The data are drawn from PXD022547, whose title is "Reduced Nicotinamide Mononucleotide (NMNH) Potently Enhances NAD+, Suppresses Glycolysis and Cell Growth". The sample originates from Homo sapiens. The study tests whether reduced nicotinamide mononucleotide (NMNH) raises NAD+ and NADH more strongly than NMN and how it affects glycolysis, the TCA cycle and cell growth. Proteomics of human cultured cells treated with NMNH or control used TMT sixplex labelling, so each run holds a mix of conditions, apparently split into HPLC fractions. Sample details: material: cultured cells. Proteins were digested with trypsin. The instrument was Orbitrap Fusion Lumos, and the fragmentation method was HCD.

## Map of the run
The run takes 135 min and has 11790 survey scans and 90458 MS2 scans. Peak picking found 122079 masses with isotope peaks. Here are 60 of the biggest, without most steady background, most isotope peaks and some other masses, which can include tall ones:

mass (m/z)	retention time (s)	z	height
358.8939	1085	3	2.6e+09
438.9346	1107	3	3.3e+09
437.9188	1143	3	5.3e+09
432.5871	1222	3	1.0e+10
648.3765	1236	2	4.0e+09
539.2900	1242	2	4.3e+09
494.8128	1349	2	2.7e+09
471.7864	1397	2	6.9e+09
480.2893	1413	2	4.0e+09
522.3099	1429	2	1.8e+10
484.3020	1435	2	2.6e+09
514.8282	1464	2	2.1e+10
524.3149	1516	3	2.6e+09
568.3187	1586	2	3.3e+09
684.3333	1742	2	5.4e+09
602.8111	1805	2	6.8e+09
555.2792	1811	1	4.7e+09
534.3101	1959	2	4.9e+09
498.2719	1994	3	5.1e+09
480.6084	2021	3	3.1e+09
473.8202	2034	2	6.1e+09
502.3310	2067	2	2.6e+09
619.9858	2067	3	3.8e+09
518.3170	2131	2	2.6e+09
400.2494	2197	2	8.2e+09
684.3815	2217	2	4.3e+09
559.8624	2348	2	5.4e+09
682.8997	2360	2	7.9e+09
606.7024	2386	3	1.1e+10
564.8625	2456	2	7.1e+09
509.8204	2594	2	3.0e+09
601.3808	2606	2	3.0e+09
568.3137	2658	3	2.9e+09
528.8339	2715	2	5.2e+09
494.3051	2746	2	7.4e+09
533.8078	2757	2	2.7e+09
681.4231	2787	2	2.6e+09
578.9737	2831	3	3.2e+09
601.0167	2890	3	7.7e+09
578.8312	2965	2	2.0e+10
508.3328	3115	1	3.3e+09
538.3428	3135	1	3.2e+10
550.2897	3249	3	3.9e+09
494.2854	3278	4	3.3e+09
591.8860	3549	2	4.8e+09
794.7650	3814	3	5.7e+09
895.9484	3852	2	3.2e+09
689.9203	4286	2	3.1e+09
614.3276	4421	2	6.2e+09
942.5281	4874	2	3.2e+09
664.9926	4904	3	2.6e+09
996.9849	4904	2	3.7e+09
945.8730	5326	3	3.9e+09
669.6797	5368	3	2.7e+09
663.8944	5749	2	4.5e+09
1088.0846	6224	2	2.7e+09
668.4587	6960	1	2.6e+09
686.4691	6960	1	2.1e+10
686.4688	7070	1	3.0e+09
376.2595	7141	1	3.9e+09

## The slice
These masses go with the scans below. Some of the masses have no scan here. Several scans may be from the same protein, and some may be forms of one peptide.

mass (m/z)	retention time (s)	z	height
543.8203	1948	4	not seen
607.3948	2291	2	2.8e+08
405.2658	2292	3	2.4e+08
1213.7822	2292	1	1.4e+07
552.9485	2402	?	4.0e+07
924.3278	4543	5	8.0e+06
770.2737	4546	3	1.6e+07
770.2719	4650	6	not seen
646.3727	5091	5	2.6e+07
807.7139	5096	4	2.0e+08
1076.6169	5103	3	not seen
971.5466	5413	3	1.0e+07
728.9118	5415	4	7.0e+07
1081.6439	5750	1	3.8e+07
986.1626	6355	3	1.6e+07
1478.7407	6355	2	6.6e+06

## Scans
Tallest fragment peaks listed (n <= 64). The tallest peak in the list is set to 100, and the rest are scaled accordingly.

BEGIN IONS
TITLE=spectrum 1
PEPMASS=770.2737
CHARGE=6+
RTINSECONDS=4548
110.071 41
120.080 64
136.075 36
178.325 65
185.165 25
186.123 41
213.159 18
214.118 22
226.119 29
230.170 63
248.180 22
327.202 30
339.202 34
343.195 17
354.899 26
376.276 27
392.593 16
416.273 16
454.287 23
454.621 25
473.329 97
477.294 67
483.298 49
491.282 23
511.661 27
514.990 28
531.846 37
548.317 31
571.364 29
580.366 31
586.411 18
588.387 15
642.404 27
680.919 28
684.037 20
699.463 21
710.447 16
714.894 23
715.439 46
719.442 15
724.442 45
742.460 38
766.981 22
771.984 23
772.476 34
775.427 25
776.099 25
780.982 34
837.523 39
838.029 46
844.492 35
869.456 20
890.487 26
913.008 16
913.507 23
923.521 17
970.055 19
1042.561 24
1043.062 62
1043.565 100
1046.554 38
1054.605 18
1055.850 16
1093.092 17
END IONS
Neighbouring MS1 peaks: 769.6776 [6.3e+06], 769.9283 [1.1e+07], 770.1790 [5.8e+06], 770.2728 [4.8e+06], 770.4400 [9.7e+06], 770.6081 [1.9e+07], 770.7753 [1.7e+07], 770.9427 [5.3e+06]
Peptide candidates:
* [TMT6plex]-AIK[TMT6plex]GPHLANSILFQSSGLTN[Deamidated]GIIEEK[TMT6plex]DIHEELPK[TMT6plex] (probable)
Labelled peaks:
- H immonium, 110.071
- F immonium, 120.080
- intact tag, 230.170
- b6^3+, 354.899
- y1, 376.276
- b7^3+, 392.593
- b8^3+, 416.273
- b9^3+, 454.287
- b9^3+ isotope, 454.621
- y2, 473.329
- b10^3+, 483.298
- y6^2+, 491.282
- b6^2+, 531.846
- y3, 586.411
- b7^2+, 588.387
- b9^2+, 680.919
- b10-H2O^2+, 715.439
- b10^2+, 724.442
- b11-H2O^2+, 771.984
- b11-NH3^2+, 772.476
- y16^3+, 775.427
- b11^2+, 780.982
- b12^2+, 837.523
- b12^2+ isotope, 838.029
- y5, 844.492
- y11^2+, 913.008
- y11^2+ isotope, 913.507
- y14^2+, 1054.605

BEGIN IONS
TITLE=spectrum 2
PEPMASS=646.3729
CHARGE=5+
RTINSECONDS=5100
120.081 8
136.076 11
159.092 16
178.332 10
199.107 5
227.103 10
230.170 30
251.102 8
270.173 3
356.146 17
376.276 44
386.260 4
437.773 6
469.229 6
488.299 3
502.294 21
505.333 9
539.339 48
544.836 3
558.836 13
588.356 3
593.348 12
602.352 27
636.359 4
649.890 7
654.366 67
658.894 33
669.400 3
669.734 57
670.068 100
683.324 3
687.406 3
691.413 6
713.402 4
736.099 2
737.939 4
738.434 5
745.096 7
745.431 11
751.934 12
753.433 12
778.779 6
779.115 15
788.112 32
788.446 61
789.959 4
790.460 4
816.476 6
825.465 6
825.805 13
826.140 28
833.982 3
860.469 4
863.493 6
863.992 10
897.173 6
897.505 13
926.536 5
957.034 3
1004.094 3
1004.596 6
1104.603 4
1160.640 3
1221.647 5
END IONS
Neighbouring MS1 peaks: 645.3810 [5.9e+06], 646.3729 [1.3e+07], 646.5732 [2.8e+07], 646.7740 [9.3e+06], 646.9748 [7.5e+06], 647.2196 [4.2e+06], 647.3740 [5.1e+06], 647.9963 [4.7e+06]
Peptide candidates:
* [TMT6plex]-SAEK[TMT6plex]EISLWFK[TMT6plex]PEELVDYK[TMT6plex] (confident)
Labelled peaks:
- F immonium, 120.081
- Y immonium, 136.076
- W immonium, 159.092
- int PE-CO, 199.107
- int PE, 227.103
- intact tag, 230.170
- y2^2+, 270.173
- int PEE, 356.146
- y1, 376.276
- b4^2+, 437.773
- int PEEL, 469.229
- b5^2+, 502.294
- int FK[TMT6plex], 505.333
- y2, 539.339
- b6^2+, 558.836
- b7-H2O^2+, 593.348
- b7^2+, 602.352
- y3-H2O, 636.359
- b8-H2O^2+, 649.890
- y3, 654.366
- b8^2+, 658.894
- b11^3+, 669.734
- b11^3+ isotope, 670.068
- int PEELVD, 683.324
- int WFK[TMT6plex], 691.413
- int K[TMT6plex]PEE, 713.402
- b13^3+, 745.096
- b13^3+ isotope, 745.431
- b9^2+, 751.934
- y4, 753.433
- b14^3+, 788.112
- b14^3+ isotope, 788.446
- y9^2+, 789.959
- y9^2+ isotope, 790.460
- b10^2+, 825.465
- b15^3+, 825.805
- b15^3+ isotope, 826.140
- y10^2+, 863.493
- y10^2+ isotope, 863.992
- b17^3+, 897.173
- b17^3+ isotope, 897.505
- b11^2+, 1004.094
- b11^2+ isotope, 1004.596
- y8, 1221.647

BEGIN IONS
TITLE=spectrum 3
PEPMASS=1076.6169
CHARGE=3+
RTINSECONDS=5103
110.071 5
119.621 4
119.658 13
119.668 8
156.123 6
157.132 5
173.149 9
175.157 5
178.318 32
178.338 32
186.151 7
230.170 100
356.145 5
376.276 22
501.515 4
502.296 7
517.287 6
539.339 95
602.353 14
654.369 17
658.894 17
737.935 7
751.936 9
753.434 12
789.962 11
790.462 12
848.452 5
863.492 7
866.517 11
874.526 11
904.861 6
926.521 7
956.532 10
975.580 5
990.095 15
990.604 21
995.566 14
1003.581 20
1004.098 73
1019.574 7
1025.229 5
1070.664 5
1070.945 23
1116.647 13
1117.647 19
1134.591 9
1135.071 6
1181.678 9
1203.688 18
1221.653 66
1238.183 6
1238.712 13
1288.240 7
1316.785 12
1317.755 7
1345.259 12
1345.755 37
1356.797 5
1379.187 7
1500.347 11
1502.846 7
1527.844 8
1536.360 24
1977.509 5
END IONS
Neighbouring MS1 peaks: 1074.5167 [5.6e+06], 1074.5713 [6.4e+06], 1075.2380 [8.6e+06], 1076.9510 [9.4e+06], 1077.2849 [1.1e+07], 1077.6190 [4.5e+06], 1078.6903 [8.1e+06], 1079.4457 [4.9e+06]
Same neutral mass as scan 2, at another charge and at about the same time. Shared peaks include that scan's b11^2+, y1, y2, y3, y4, y8, y9^2+ and y10^2+.
Peptide candidates:
* [TMT6plex]-SAEK[TMT6plex]EISLWFK[TMT6plex]PEELVDYK[TMT6plex] (confident)
Labelled peaks:
- intact tag, 230.170
- int PEE, 356.145
- y1, 376.276
- b5^2+, 502.296
- b3, 517.287
- y2, 539.339
- b7^2+, 602.353
- y3, 654.369
- b8^2+, 658.894
- b9^2+, 751.936
- y4, 753.434
- y9^2+, 789.962
- y9^2+ isotope, 790.462
- y10^2+, 863.492
- y5, 866.517
- y11^2+, 956.532
- y6, 995.566
- b5, 1003.581
- b11^2+, 1004.098
- precursor-NH3^3+, 1070.945
- b14^2+, 1181.678
- b7, 1203.688
- y8, 1221.653
- b8, 1316.785
- b17^2+, 1345.259
- b17^2+ isotope, 1345.755
- b9, 1502.846

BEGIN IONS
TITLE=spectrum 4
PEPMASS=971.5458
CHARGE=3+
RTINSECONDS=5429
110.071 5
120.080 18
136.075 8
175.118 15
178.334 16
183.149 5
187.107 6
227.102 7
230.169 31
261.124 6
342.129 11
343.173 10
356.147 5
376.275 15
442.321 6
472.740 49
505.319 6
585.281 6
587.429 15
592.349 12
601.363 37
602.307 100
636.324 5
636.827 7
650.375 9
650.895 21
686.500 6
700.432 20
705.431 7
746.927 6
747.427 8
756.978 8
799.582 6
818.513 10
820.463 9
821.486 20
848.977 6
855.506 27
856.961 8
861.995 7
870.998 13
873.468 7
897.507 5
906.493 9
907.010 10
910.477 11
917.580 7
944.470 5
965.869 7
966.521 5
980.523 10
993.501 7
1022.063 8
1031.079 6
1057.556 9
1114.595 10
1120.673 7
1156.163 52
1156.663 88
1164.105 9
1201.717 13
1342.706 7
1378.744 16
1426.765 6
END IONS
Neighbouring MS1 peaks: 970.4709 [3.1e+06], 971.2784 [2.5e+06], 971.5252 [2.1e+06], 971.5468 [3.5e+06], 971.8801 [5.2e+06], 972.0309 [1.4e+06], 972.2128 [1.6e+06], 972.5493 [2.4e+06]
Peptide candidates:
* [TMT6plex]-K[TMT6plex]VIEASDVVLEVLDARDPLGC[Carbamidomethyl]R (confident)
Labelled peaks:
- y1, 175.118
- intact tag, 230.169
- int DAR, 343.173
- y8^2+, 472.740
- y5-NH3, 585.281
- b1, 587.429
- b7-H2O^2+, 592.349
- b7^2+, 601.363
- y5, 602.307
- y11^2+, 636.324
- y11^2+ isotope, 636.827
- b8^2+, 650.895
- b2, 686.500
- b9^2+, 700.432
- b10^2+, 756.978
- b3, 799.582
- b11^2+, 821.486
- y8, 944.470
- precursor-NH3^3+, 965.869
- b17^2+, 1156.163
- b17^2+ isotope, 1156.663
- b7, 1201.717

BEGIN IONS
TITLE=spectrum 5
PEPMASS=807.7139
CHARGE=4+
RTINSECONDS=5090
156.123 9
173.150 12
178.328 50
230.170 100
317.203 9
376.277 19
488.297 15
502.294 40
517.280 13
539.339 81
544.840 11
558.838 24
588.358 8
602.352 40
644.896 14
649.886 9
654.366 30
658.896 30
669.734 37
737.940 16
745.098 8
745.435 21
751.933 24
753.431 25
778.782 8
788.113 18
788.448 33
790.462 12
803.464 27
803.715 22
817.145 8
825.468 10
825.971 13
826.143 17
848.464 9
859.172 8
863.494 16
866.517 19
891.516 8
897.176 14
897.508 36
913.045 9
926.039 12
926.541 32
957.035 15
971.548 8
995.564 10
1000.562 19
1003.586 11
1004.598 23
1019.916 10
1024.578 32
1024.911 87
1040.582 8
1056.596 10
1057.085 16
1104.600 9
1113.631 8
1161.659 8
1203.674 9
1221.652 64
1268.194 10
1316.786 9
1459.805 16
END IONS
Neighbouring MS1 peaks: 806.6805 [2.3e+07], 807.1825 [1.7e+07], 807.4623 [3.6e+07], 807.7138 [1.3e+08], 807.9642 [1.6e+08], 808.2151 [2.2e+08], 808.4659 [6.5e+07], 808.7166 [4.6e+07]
Same neutral mass as scan 2, in a different charge state and at about the same time. Shared peaks include that scan's b14^3+, b17^3+, y1, y2, y3, y4, y8 and y10^2+.
Peptide candidates:
* [TMT6plex]-SAEK[TMT6plex]EISLWFK[TMT6plex]PEELVDYK[TMT6plex] (confident)
Labelled peaks:
- intact tag, 230.170
- b1, 317.203
- y1, 376.277
- b5^2+, 502.294
- b3, 517.280
- y2, 539.339
- b6^2+, 558.838
- b7^2+, 602.352
- b8-H2O^2+, 649.886
- y3, 654.366
- b8^2+, 658.896
- b11^3+, 669.734
- b13^3+, 745.098
- b13^3+ isotope, 745.435
- b9^2+, 751.933
- y4, 753.431
- b14^3+, 788.113
- b14^3+ isotope, 788.448
- precursor-NH3^4+, 803.464
- precursor-NH3^4+ isotope, 803.715
- b10^2+, 825.468
- b10^2+ isotope, 825.971
- y10^2+, 863.494
- y5, 866.517
- b17^3+, 897.176
- b17^3+ isotope, 897.508
- y6, 995.564
- b5, 1003.586
- y13^2+, 1056.596
- y8, 1221.652
- b8, 1316.786

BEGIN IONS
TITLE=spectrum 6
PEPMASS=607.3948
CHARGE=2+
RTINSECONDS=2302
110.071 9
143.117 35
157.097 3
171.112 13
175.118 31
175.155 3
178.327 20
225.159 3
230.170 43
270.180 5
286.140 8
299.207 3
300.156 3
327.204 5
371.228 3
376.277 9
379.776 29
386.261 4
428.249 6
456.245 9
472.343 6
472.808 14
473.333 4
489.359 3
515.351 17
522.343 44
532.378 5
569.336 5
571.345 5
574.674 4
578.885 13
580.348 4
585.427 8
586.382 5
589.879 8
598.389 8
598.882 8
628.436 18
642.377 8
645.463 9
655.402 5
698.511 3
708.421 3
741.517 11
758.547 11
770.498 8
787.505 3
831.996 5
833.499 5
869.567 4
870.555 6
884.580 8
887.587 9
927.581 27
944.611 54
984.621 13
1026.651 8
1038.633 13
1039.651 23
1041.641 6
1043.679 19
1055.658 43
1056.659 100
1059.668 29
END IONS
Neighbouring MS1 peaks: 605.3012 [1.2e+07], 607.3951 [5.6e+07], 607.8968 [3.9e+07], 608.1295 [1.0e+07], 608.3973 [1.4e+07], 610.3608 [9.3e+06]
Peptide candidates:
* GLVGEIIK[TMT6plex]R (confident)
Labelled peaks:
- a2, 143.117
- int VG, 157.097
- b2, 171.112
- y1, 175.118
- intact tag, 230.170
- b3, 270.180
- int VGE, 286.140
- a4, 299.207
- int GEI, 300.156
- b4, 327.204
- y4^2+, 379.776
- a5, 428.249
- b5, 456.245
- y6^2+, 472.808
- y2-NH3, 515.351
- y7^2+, 522.343
- y2, 532.378
- b6, 569.336
- y8^2+, 578.885
- precursor-H2O^2+, 598.389
- precursor-NH3^2+, 598.882
- y3-NH3, 628.436
- y3, 645.463
- y4-NH3, 741.517
- y4, 758.547
- y5-NH3, 870.555
- y5, 887.587
- y6-NH3, 927.581
- y6, 944.611
- y7-NH3, 1026.651
- y7, 1043.679

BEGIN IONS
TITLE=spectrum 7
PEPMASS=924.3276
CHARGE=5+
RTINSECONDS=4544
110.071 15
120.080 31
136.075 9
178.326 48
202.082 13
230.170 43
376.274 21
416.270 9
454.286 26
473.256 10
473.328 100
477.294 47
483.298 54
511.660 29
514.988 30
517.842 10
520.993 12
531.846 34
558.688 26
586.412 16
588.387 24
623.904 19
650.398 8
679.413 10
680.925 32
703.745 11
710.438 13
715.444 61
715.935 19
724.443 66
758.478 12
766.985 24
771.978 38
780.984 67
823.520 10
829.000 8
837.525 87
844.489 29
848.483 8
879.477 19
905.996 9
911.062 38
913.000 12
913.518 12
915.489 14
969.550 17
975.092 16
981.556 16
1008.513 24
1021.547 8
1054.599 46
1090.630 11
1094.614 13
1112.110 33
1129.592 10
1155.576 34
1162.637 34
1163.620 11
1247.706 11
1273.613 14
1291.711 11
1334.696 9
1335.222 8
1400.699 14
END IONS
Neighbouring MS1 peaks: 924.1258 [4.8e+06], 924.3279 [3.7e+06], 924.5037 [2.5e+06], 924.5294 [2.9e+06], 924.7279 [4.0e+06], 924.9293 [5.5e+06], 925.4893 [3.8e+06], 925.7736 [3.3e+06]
Peptide candidates:
* [TMT6plex]-AIK[TMT6plex]GPHLANSILFQSSGLTN[Deamidated]GIIEEK[TMT6plex]DIHEELPK[TMT6plex] selected as M+1 (probable)
Labelled peaks:
- H immonium, 110.071
- F immonium, 120.080
- int NS, 202.082
- intact tag, 230.170
- y1, 376.274
- b8^3+, 416.270
- b9^3+, 454.286
- y2, 473.328
- b10^3+, 483.298
- b11^3+, 520.993
- b6^2+, 531.846
- b12^3+, 558.688
- y3, 586.412
- b7^2+, 588.387
- b8^2+, 623.904
- b14^3+, 650.398
- b15^3+, 679.413
- b9^2+, 680.925
- y4, 715.444
- b10-NH3^2+, 715.935
- b10^2+, 724.443
- b11-H2O^2+, 771.978
- b11^2+, 780.984
- b12-NH3^2+, 829.000
- b12^2+, 837.525
- y5, 844.489
- y10^2+, 848.483
- b13^2+, 911.062
- y11^2+, 913.000
- y12^2+, 969.550
- b14^2+, 975.092
- y6, 981.556
- y14^2+, 1054.599
- b17^2+, 1090.630
- y15^2+, 1112.110
- y16^2+, 1162.637
- y18^2+, 1247.706

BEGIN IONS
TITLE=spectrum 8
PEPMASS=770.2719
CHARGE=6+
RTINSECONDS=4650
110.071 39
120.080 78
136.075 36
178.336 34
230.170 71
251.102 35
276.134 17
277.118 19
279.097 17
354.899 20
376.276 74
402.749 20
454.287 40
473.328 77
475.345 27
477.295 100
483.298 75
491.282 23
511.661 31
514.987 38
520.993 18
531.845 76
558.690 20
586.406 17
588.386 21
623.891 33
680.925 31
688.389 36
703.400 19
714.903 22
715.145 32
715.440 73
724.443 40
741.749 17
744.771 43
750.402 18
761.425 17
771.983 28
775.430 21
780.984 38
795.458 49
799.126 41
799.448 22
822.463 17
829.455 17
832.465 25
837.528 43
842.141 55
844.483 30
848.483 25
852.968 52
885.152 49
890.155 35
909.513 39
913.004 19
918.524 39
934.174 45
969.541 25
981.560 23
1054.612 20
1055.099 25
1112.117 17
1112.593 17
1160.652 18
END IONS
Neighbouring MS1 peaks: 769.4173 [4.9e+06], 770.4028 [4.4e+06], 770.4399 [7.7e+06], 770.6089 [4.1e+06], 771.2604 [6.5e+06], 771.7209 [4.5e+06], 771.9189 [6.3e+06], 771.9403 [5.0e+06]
The same precursor as scan 1, but 2 min later. The peaks in common include scan 1's b12^2+, y1, y2, y3, y6^2+, y11^2+, y14^2+ and y16^3+.
Peptide candidates:
* [TMT6plex]-AIK[TMT6plex]GPHLANSILFQSSGLTN[Deamidated]GIIEEK[TMT6plex]DIHEELPK[TMT6plex] (probable)
Labelled peaks:
- H immonium, 110.071
- F immonium, 120.080
- intact tag, 230.170
- int FQ, 276.134
- b6^3+, 354.899
- y1, 376.276
- b9^3+, 454.287
- y2, 473.328
- b10^3+, 483.298
- y6^2+, 491.282
- b11^3+, 520.993
- b6^2+, 531.845
- b12^3+, 558.690
- y3, 586.406
- b7^2+, 588.386
- b9^2+, 680.925
- y14^3+, 703.400
- b10-H2O^2+, 715.440
- b10^2+, 724.443
- y15^3+, 741.749
- b11-H2O^2+, 771.983
- y16^3+, 775.430
- b11^2+, 780.984
- b12^2+, 837.528
- y10^2+, 848.483
- y20^3+, 890.155
- y11^2+, 913.004
- y12^2+, 969.541
- y6, 981.560
- y14^2+, 1054.612
- y15^2+, 1112.117

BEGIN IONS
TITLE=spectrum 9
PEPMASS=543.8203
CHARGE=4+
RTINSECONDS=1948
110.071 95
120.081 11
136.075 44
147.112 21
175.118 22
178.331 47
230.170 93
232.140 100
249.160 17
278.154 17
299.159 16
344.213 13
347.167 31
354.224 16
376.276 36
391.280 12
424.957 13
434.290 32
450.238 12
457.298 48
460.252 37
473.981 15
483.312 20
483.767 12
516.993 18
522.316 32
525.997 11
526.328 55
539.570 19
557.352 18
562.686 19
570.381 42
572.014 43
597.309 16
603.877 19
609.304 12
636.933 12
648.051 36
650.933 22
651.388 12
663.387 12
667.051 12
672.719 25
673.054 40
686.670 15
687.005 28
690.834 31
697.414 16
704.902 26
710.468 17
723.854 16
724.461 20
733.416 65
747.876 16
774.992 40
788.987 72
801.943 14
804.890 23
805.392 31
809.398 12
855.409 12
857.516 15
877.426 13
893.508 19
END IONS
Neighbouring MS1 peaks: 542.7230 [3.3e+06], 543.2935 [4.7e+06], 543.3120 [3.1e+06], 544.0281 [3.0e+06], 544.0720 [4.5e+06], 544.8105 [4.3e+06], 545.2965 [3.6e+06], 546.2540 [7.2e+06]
Peptide candidates:
* [TMT6plex]-NIIHGSDSVK[TMT6plex]SAEK[TMT6plex] (confident)
Labelled peaks:
- H immonium, 110.071
- intact tag, 230.170
- b1, 344.213
- b4^2+, 354.224
- y1, 376.276
- b2, 457.298
- b7^2+, 483.767
- b3, 570.381
- y7^2+, 603.877
- y4, 663.387
- y9^2+, 704.902
- y10^2+, 733.416
- y11^2+, 801.943

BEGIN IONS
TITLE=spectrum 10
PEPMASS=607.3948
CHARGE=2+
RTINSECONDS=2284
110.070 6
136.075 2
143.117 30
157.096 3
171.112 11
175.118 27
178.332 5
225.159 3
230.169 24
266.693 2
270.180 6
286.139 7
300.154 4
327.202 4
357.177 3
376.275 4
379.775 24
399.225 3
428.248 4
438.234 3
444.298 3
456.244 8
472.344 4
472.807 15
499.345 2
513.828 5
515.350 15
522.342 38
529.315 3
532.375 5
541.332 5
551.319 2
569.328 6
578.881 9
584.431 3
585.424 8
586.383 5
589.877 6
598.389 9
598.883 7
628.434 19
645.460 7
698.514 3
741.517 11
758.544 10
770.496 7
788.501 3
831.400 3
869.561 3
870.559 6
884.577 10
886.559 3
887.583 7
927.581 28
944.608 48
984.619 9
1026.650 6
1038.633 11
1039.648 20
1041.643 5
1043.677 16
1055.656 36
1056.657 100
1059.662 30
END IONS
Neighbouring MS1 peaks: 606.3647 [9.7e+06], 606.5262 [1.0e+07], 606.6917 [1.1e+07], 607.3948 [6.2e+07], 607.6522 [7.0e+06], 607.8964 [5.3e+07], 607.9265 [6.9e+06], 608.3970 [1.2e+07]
The same precursor as scan 6 and at about the same time. Recurring here: that scan's y4, y4^2+, y5, y6, y6^2+, y7, y7^2+ and y8^2+.
Peptide candidates:
* GLVGEIIK[TMT6plex]R (confident)
Labelled peaks:
- a2, 143.117
- int VG, 157.096
- b2, 171.112
- y1, 175.118
- intact tag, 230.169
- b3, 270.180
- int VGE, 286.139
- int GEI, 300.154
- b4, 327.202
- y4^2+, 379.775
- int LVGE, 399.225
- a5, 428.248
- b5-H2O, 438.234
- y5^2+, 444.298
- b5, 456.244
- y6^2+, 472.807
- y7-NH3^2+, 513.828
- y2-NH3, 515.350
- y7^2+, 522.342
- y2, 532.375
- a6, 541.332
- b6-H2O, 551.319
- b6, 569.328
- y8^2+, 578.881
- int IIK[TMT6plex], 584.431
- precursor-H2O^2+, 598.389
- precursor-NH3^2+, 598.883
- y3-NH3, 628.434
- y3, 645.460
- y4-NH3, 741.517
- y4, 758.544
- y5-NH3, 870.559
- y5, 887.583
- y6-NH3, 927.581
- y6, 944.608
- y7-NH3, 1026.650
- y7, 1043.677

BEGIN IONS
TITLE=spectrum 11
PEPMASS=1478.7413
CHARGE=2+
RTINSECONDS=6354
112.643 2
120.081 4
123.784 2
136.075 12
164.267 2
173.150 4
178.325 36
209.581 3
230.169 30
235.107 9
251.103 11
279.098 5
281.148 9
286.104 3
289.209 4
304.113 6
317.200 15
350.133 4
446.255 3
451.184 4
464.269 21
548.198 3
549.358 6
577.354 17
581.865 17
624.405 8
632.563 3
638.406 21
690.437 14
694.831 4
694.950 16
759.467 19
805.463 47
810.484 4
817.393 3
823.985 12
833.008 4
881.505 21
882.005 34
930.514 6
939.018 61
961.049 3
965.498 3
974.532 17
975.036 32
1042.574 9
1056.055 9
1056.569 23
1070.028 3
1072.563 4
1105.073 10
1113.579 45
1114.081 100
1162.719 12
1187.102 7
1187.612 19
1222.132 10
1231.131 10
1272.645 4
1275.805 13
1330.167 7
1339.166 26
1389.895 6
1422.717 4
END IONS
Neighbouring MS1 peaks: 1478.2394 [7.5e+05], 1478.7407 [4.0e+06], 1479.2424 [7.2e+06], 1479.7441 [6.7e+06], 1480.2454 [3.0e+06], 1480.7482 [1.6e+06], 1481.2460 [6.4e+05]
Peptide candidates:
* [TMT6plex]-SFILDK[TMT6plex]IIEEDDAYDFSTDYV (confident)
Labelled peaks:
- F immonium, 120.081
- Y immonium, 136.075
- intact tag, 230.169
- int AY, 235.107
- int YD-CO, 251.103
- int YD, 279.098
- y2, 281.148
- int STD-H2O, 286.104
- a1, 289.209
- int STD, 304.113
- b1, 317.200
- int DAY, 350.133
- b2-H2O, 446.255
- int DFST, 451.184
- b2, 464.269
- a3, 549.358
- b3, 577.354
- b4, 690.437
- b5, 805.463
- b10^2+, 823.985
- b11^2+, 881.505
- b11^2+ isotope, 882.005
- b12-NH3^2+, 930.514
- b12^2+, 939.018
- b13^2+, 974.532
- b13^2+ isotope, 975.036
- b14^2+, 1056.055
- b15-NH3^2+, 1105.073
- b15^2+, 1113.579
- b15^2+ isotope, 1114.081
- b6, 1162.719
- b16^2+, 1187.102
- b16^2+ isotope, 1187.612
- b18-NH3^2+, 1272.645
- b7, 1275.805
- b19-NH3^2+, 1330.167

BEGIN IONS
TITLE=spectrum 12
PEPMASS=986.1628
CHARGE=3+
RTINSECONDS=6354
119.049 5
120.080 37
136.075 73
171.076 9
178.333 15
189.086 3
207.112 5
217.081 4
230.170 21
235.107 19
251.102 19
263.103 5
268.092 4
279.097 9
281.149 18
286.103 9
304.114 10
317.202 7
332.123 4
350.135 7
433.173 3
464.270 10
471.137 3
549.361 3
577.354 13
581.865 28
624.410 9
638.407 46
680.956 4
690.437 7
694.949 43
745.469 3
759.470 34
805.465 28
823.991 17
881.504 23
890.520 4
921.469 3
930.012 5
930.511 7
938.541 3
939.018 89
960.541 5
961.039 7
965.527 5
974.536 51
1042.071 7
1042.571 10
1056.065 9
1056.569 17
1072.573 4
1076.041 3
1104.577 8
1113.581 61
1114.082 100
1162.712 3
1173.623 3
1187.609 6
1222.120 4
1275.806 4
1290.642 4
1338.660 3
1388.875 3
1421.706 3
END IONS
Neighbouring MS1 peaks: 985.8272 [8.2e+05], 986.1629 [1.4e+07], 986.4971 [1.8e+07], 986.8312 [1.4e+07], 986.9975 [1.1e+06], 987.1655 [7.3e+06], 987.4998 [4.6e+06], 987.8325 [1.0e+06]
The same neutral mass as scan 11, at another charge and at about the same time. The peaks in common include that scan's b7, b10^2+, b11^2+, b12^2+, b13^2+, b14^2+, b15^2+ and y2.
Peptide candidates:
* [TMT6plex]-SFILDK[TMT6plex]IIEEDDAYDFSTDYV (confident)
Labelled peaks:
- F immonium, 120.080
- Y immonium, 136.075
- int ST-H2O, 171.076
- int ST, 189.086
- int AY-CO, 207.112
- int TD, 217.081
- intact tag, 230.170
- int AY, 235.107
- int YD-CO, 251.102
- int DF, 263.103
- int YD, 279.097
- y2, 281.149
- int STD-H2O, 286.103
- int STD, 304.114
- b1, 317.202
- int DAY, 350.135
- b2, 464.270
- a3, 549.361
- b3, 577.354
- b6^2+, 581.865
- b7^2+, 638.407
- b4, 690.437
- b8^2+, 694.949
- b9^2+, 759.470
- b5, 805.465
- b10^2+, 823.991
- b11^2+, 881.504
- b12-H2O^2+, 930.012
- b12-NH3^2+, 930.511
- b12^2+, 939.018
- b13-H2O^2+, 965.527
- b13^2+, 974.536
- b14^2+, 1056.065
- b14^2+ isotope, 1056.569
- b15-H2O^2+, 1104.577
- b15^2+, 1113.581
- b15^2+ isotope, 1114.082
- b6, 1162.712
- b17-NH3^2+, 1222.120
- b7, 1275.806
- b19^2+, 1338.660

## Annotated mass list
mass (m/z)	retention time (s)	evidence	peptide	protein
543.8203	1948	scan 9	[TMT6plex]-NIIHGSDSVK[TMT6plex]SAEK[TMT6plex]	NME2 (or a close relative)
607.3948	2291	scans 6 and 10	GLVGEIIK[TMT6plex]R	NME2 (or a close relative)
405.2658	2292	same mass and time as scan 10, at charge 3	GLVGEIIK[TMT6plex]R	NME2 (or a close relative)
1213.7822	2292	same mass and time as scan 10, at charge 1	GLVGEIIK[TMT6plex]R	NME2 (or a close relative)
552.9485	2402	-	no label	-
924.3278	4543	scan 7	[TMT6plex]-AIK[TMT6plex]GPHLANSILFQSSGLTN[Deamidated]GIIEEK[TMT6plex]DIHEELPK[TMT6plex] selected as M+1	GNL3
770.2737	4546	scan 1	[TMT6plex]-AIK[TMT6plex]GPHLANSILFQSSGLTN[Deamidated]GIIEEK[TMT6plex]DIHEELPK[TMT6plex]	GNL3
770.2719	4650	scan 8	[TMT6plex]-AIK[TMT6plex]GPHLANSILFQSSGLTN[Deamidated]GIIEEK[TMT6plex]DIHEELPK[TMT6plex]	GNL3
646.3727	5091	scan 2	[TMT6plex]-SAEK[TMT6plex]EISLWFK[TMT6plex]PEELVDYK[TMT6plex]	NME2
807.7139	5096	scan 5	[TMT6plex]-SAEK[TMT6plex]EISLWFK[TMT6plex]PEELVDYK[TMT6plex]	NME2
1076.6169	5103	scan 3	[TMT6plex]-SAEK[TMT6plex]EISLWFK[TMT6plex]PEELVDYK[TMT6plex]	NME2
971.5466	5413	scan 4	[TMT6plex]-K[TMT6plex]VIEASDVVLEVLDARDPLGC[Carbamidomethyl]R	GNL3
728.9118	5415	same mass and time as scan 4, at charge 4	[TMT6plex]-K[TMT6plex]VIEASDVVLEVLDARDPLGC[Carbamidomethyl]R	GNL3
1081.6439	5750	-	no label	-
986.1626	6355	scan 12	[TMT6plex]-SFILDK[TMT6plex]IIEEDDAYDFSTDYV	GNL3
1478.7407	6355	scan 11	[TMT6plex]-SFILDK[TMT6plex]IIEEDDAYDFSTDYV	GNL3

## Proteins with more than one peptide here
- Scans 1, 4, 7, 8, 11 and 12: 3 peptides of Guanine nucleotide-binding protein-like 3 (GNL3, Q9BVP2). These scans cover residues 136-157, 442-475 and 529-549 of its 549 residues.
- Scans 2, 3, 5, 6, 9 and 10: 3 peptides of Nucleoside diphosphate kinase B (NME2, P22392). These scans cover residues 19-27 and 115-143 of its 152 residues. 2 of the peptides could also come from a close relative.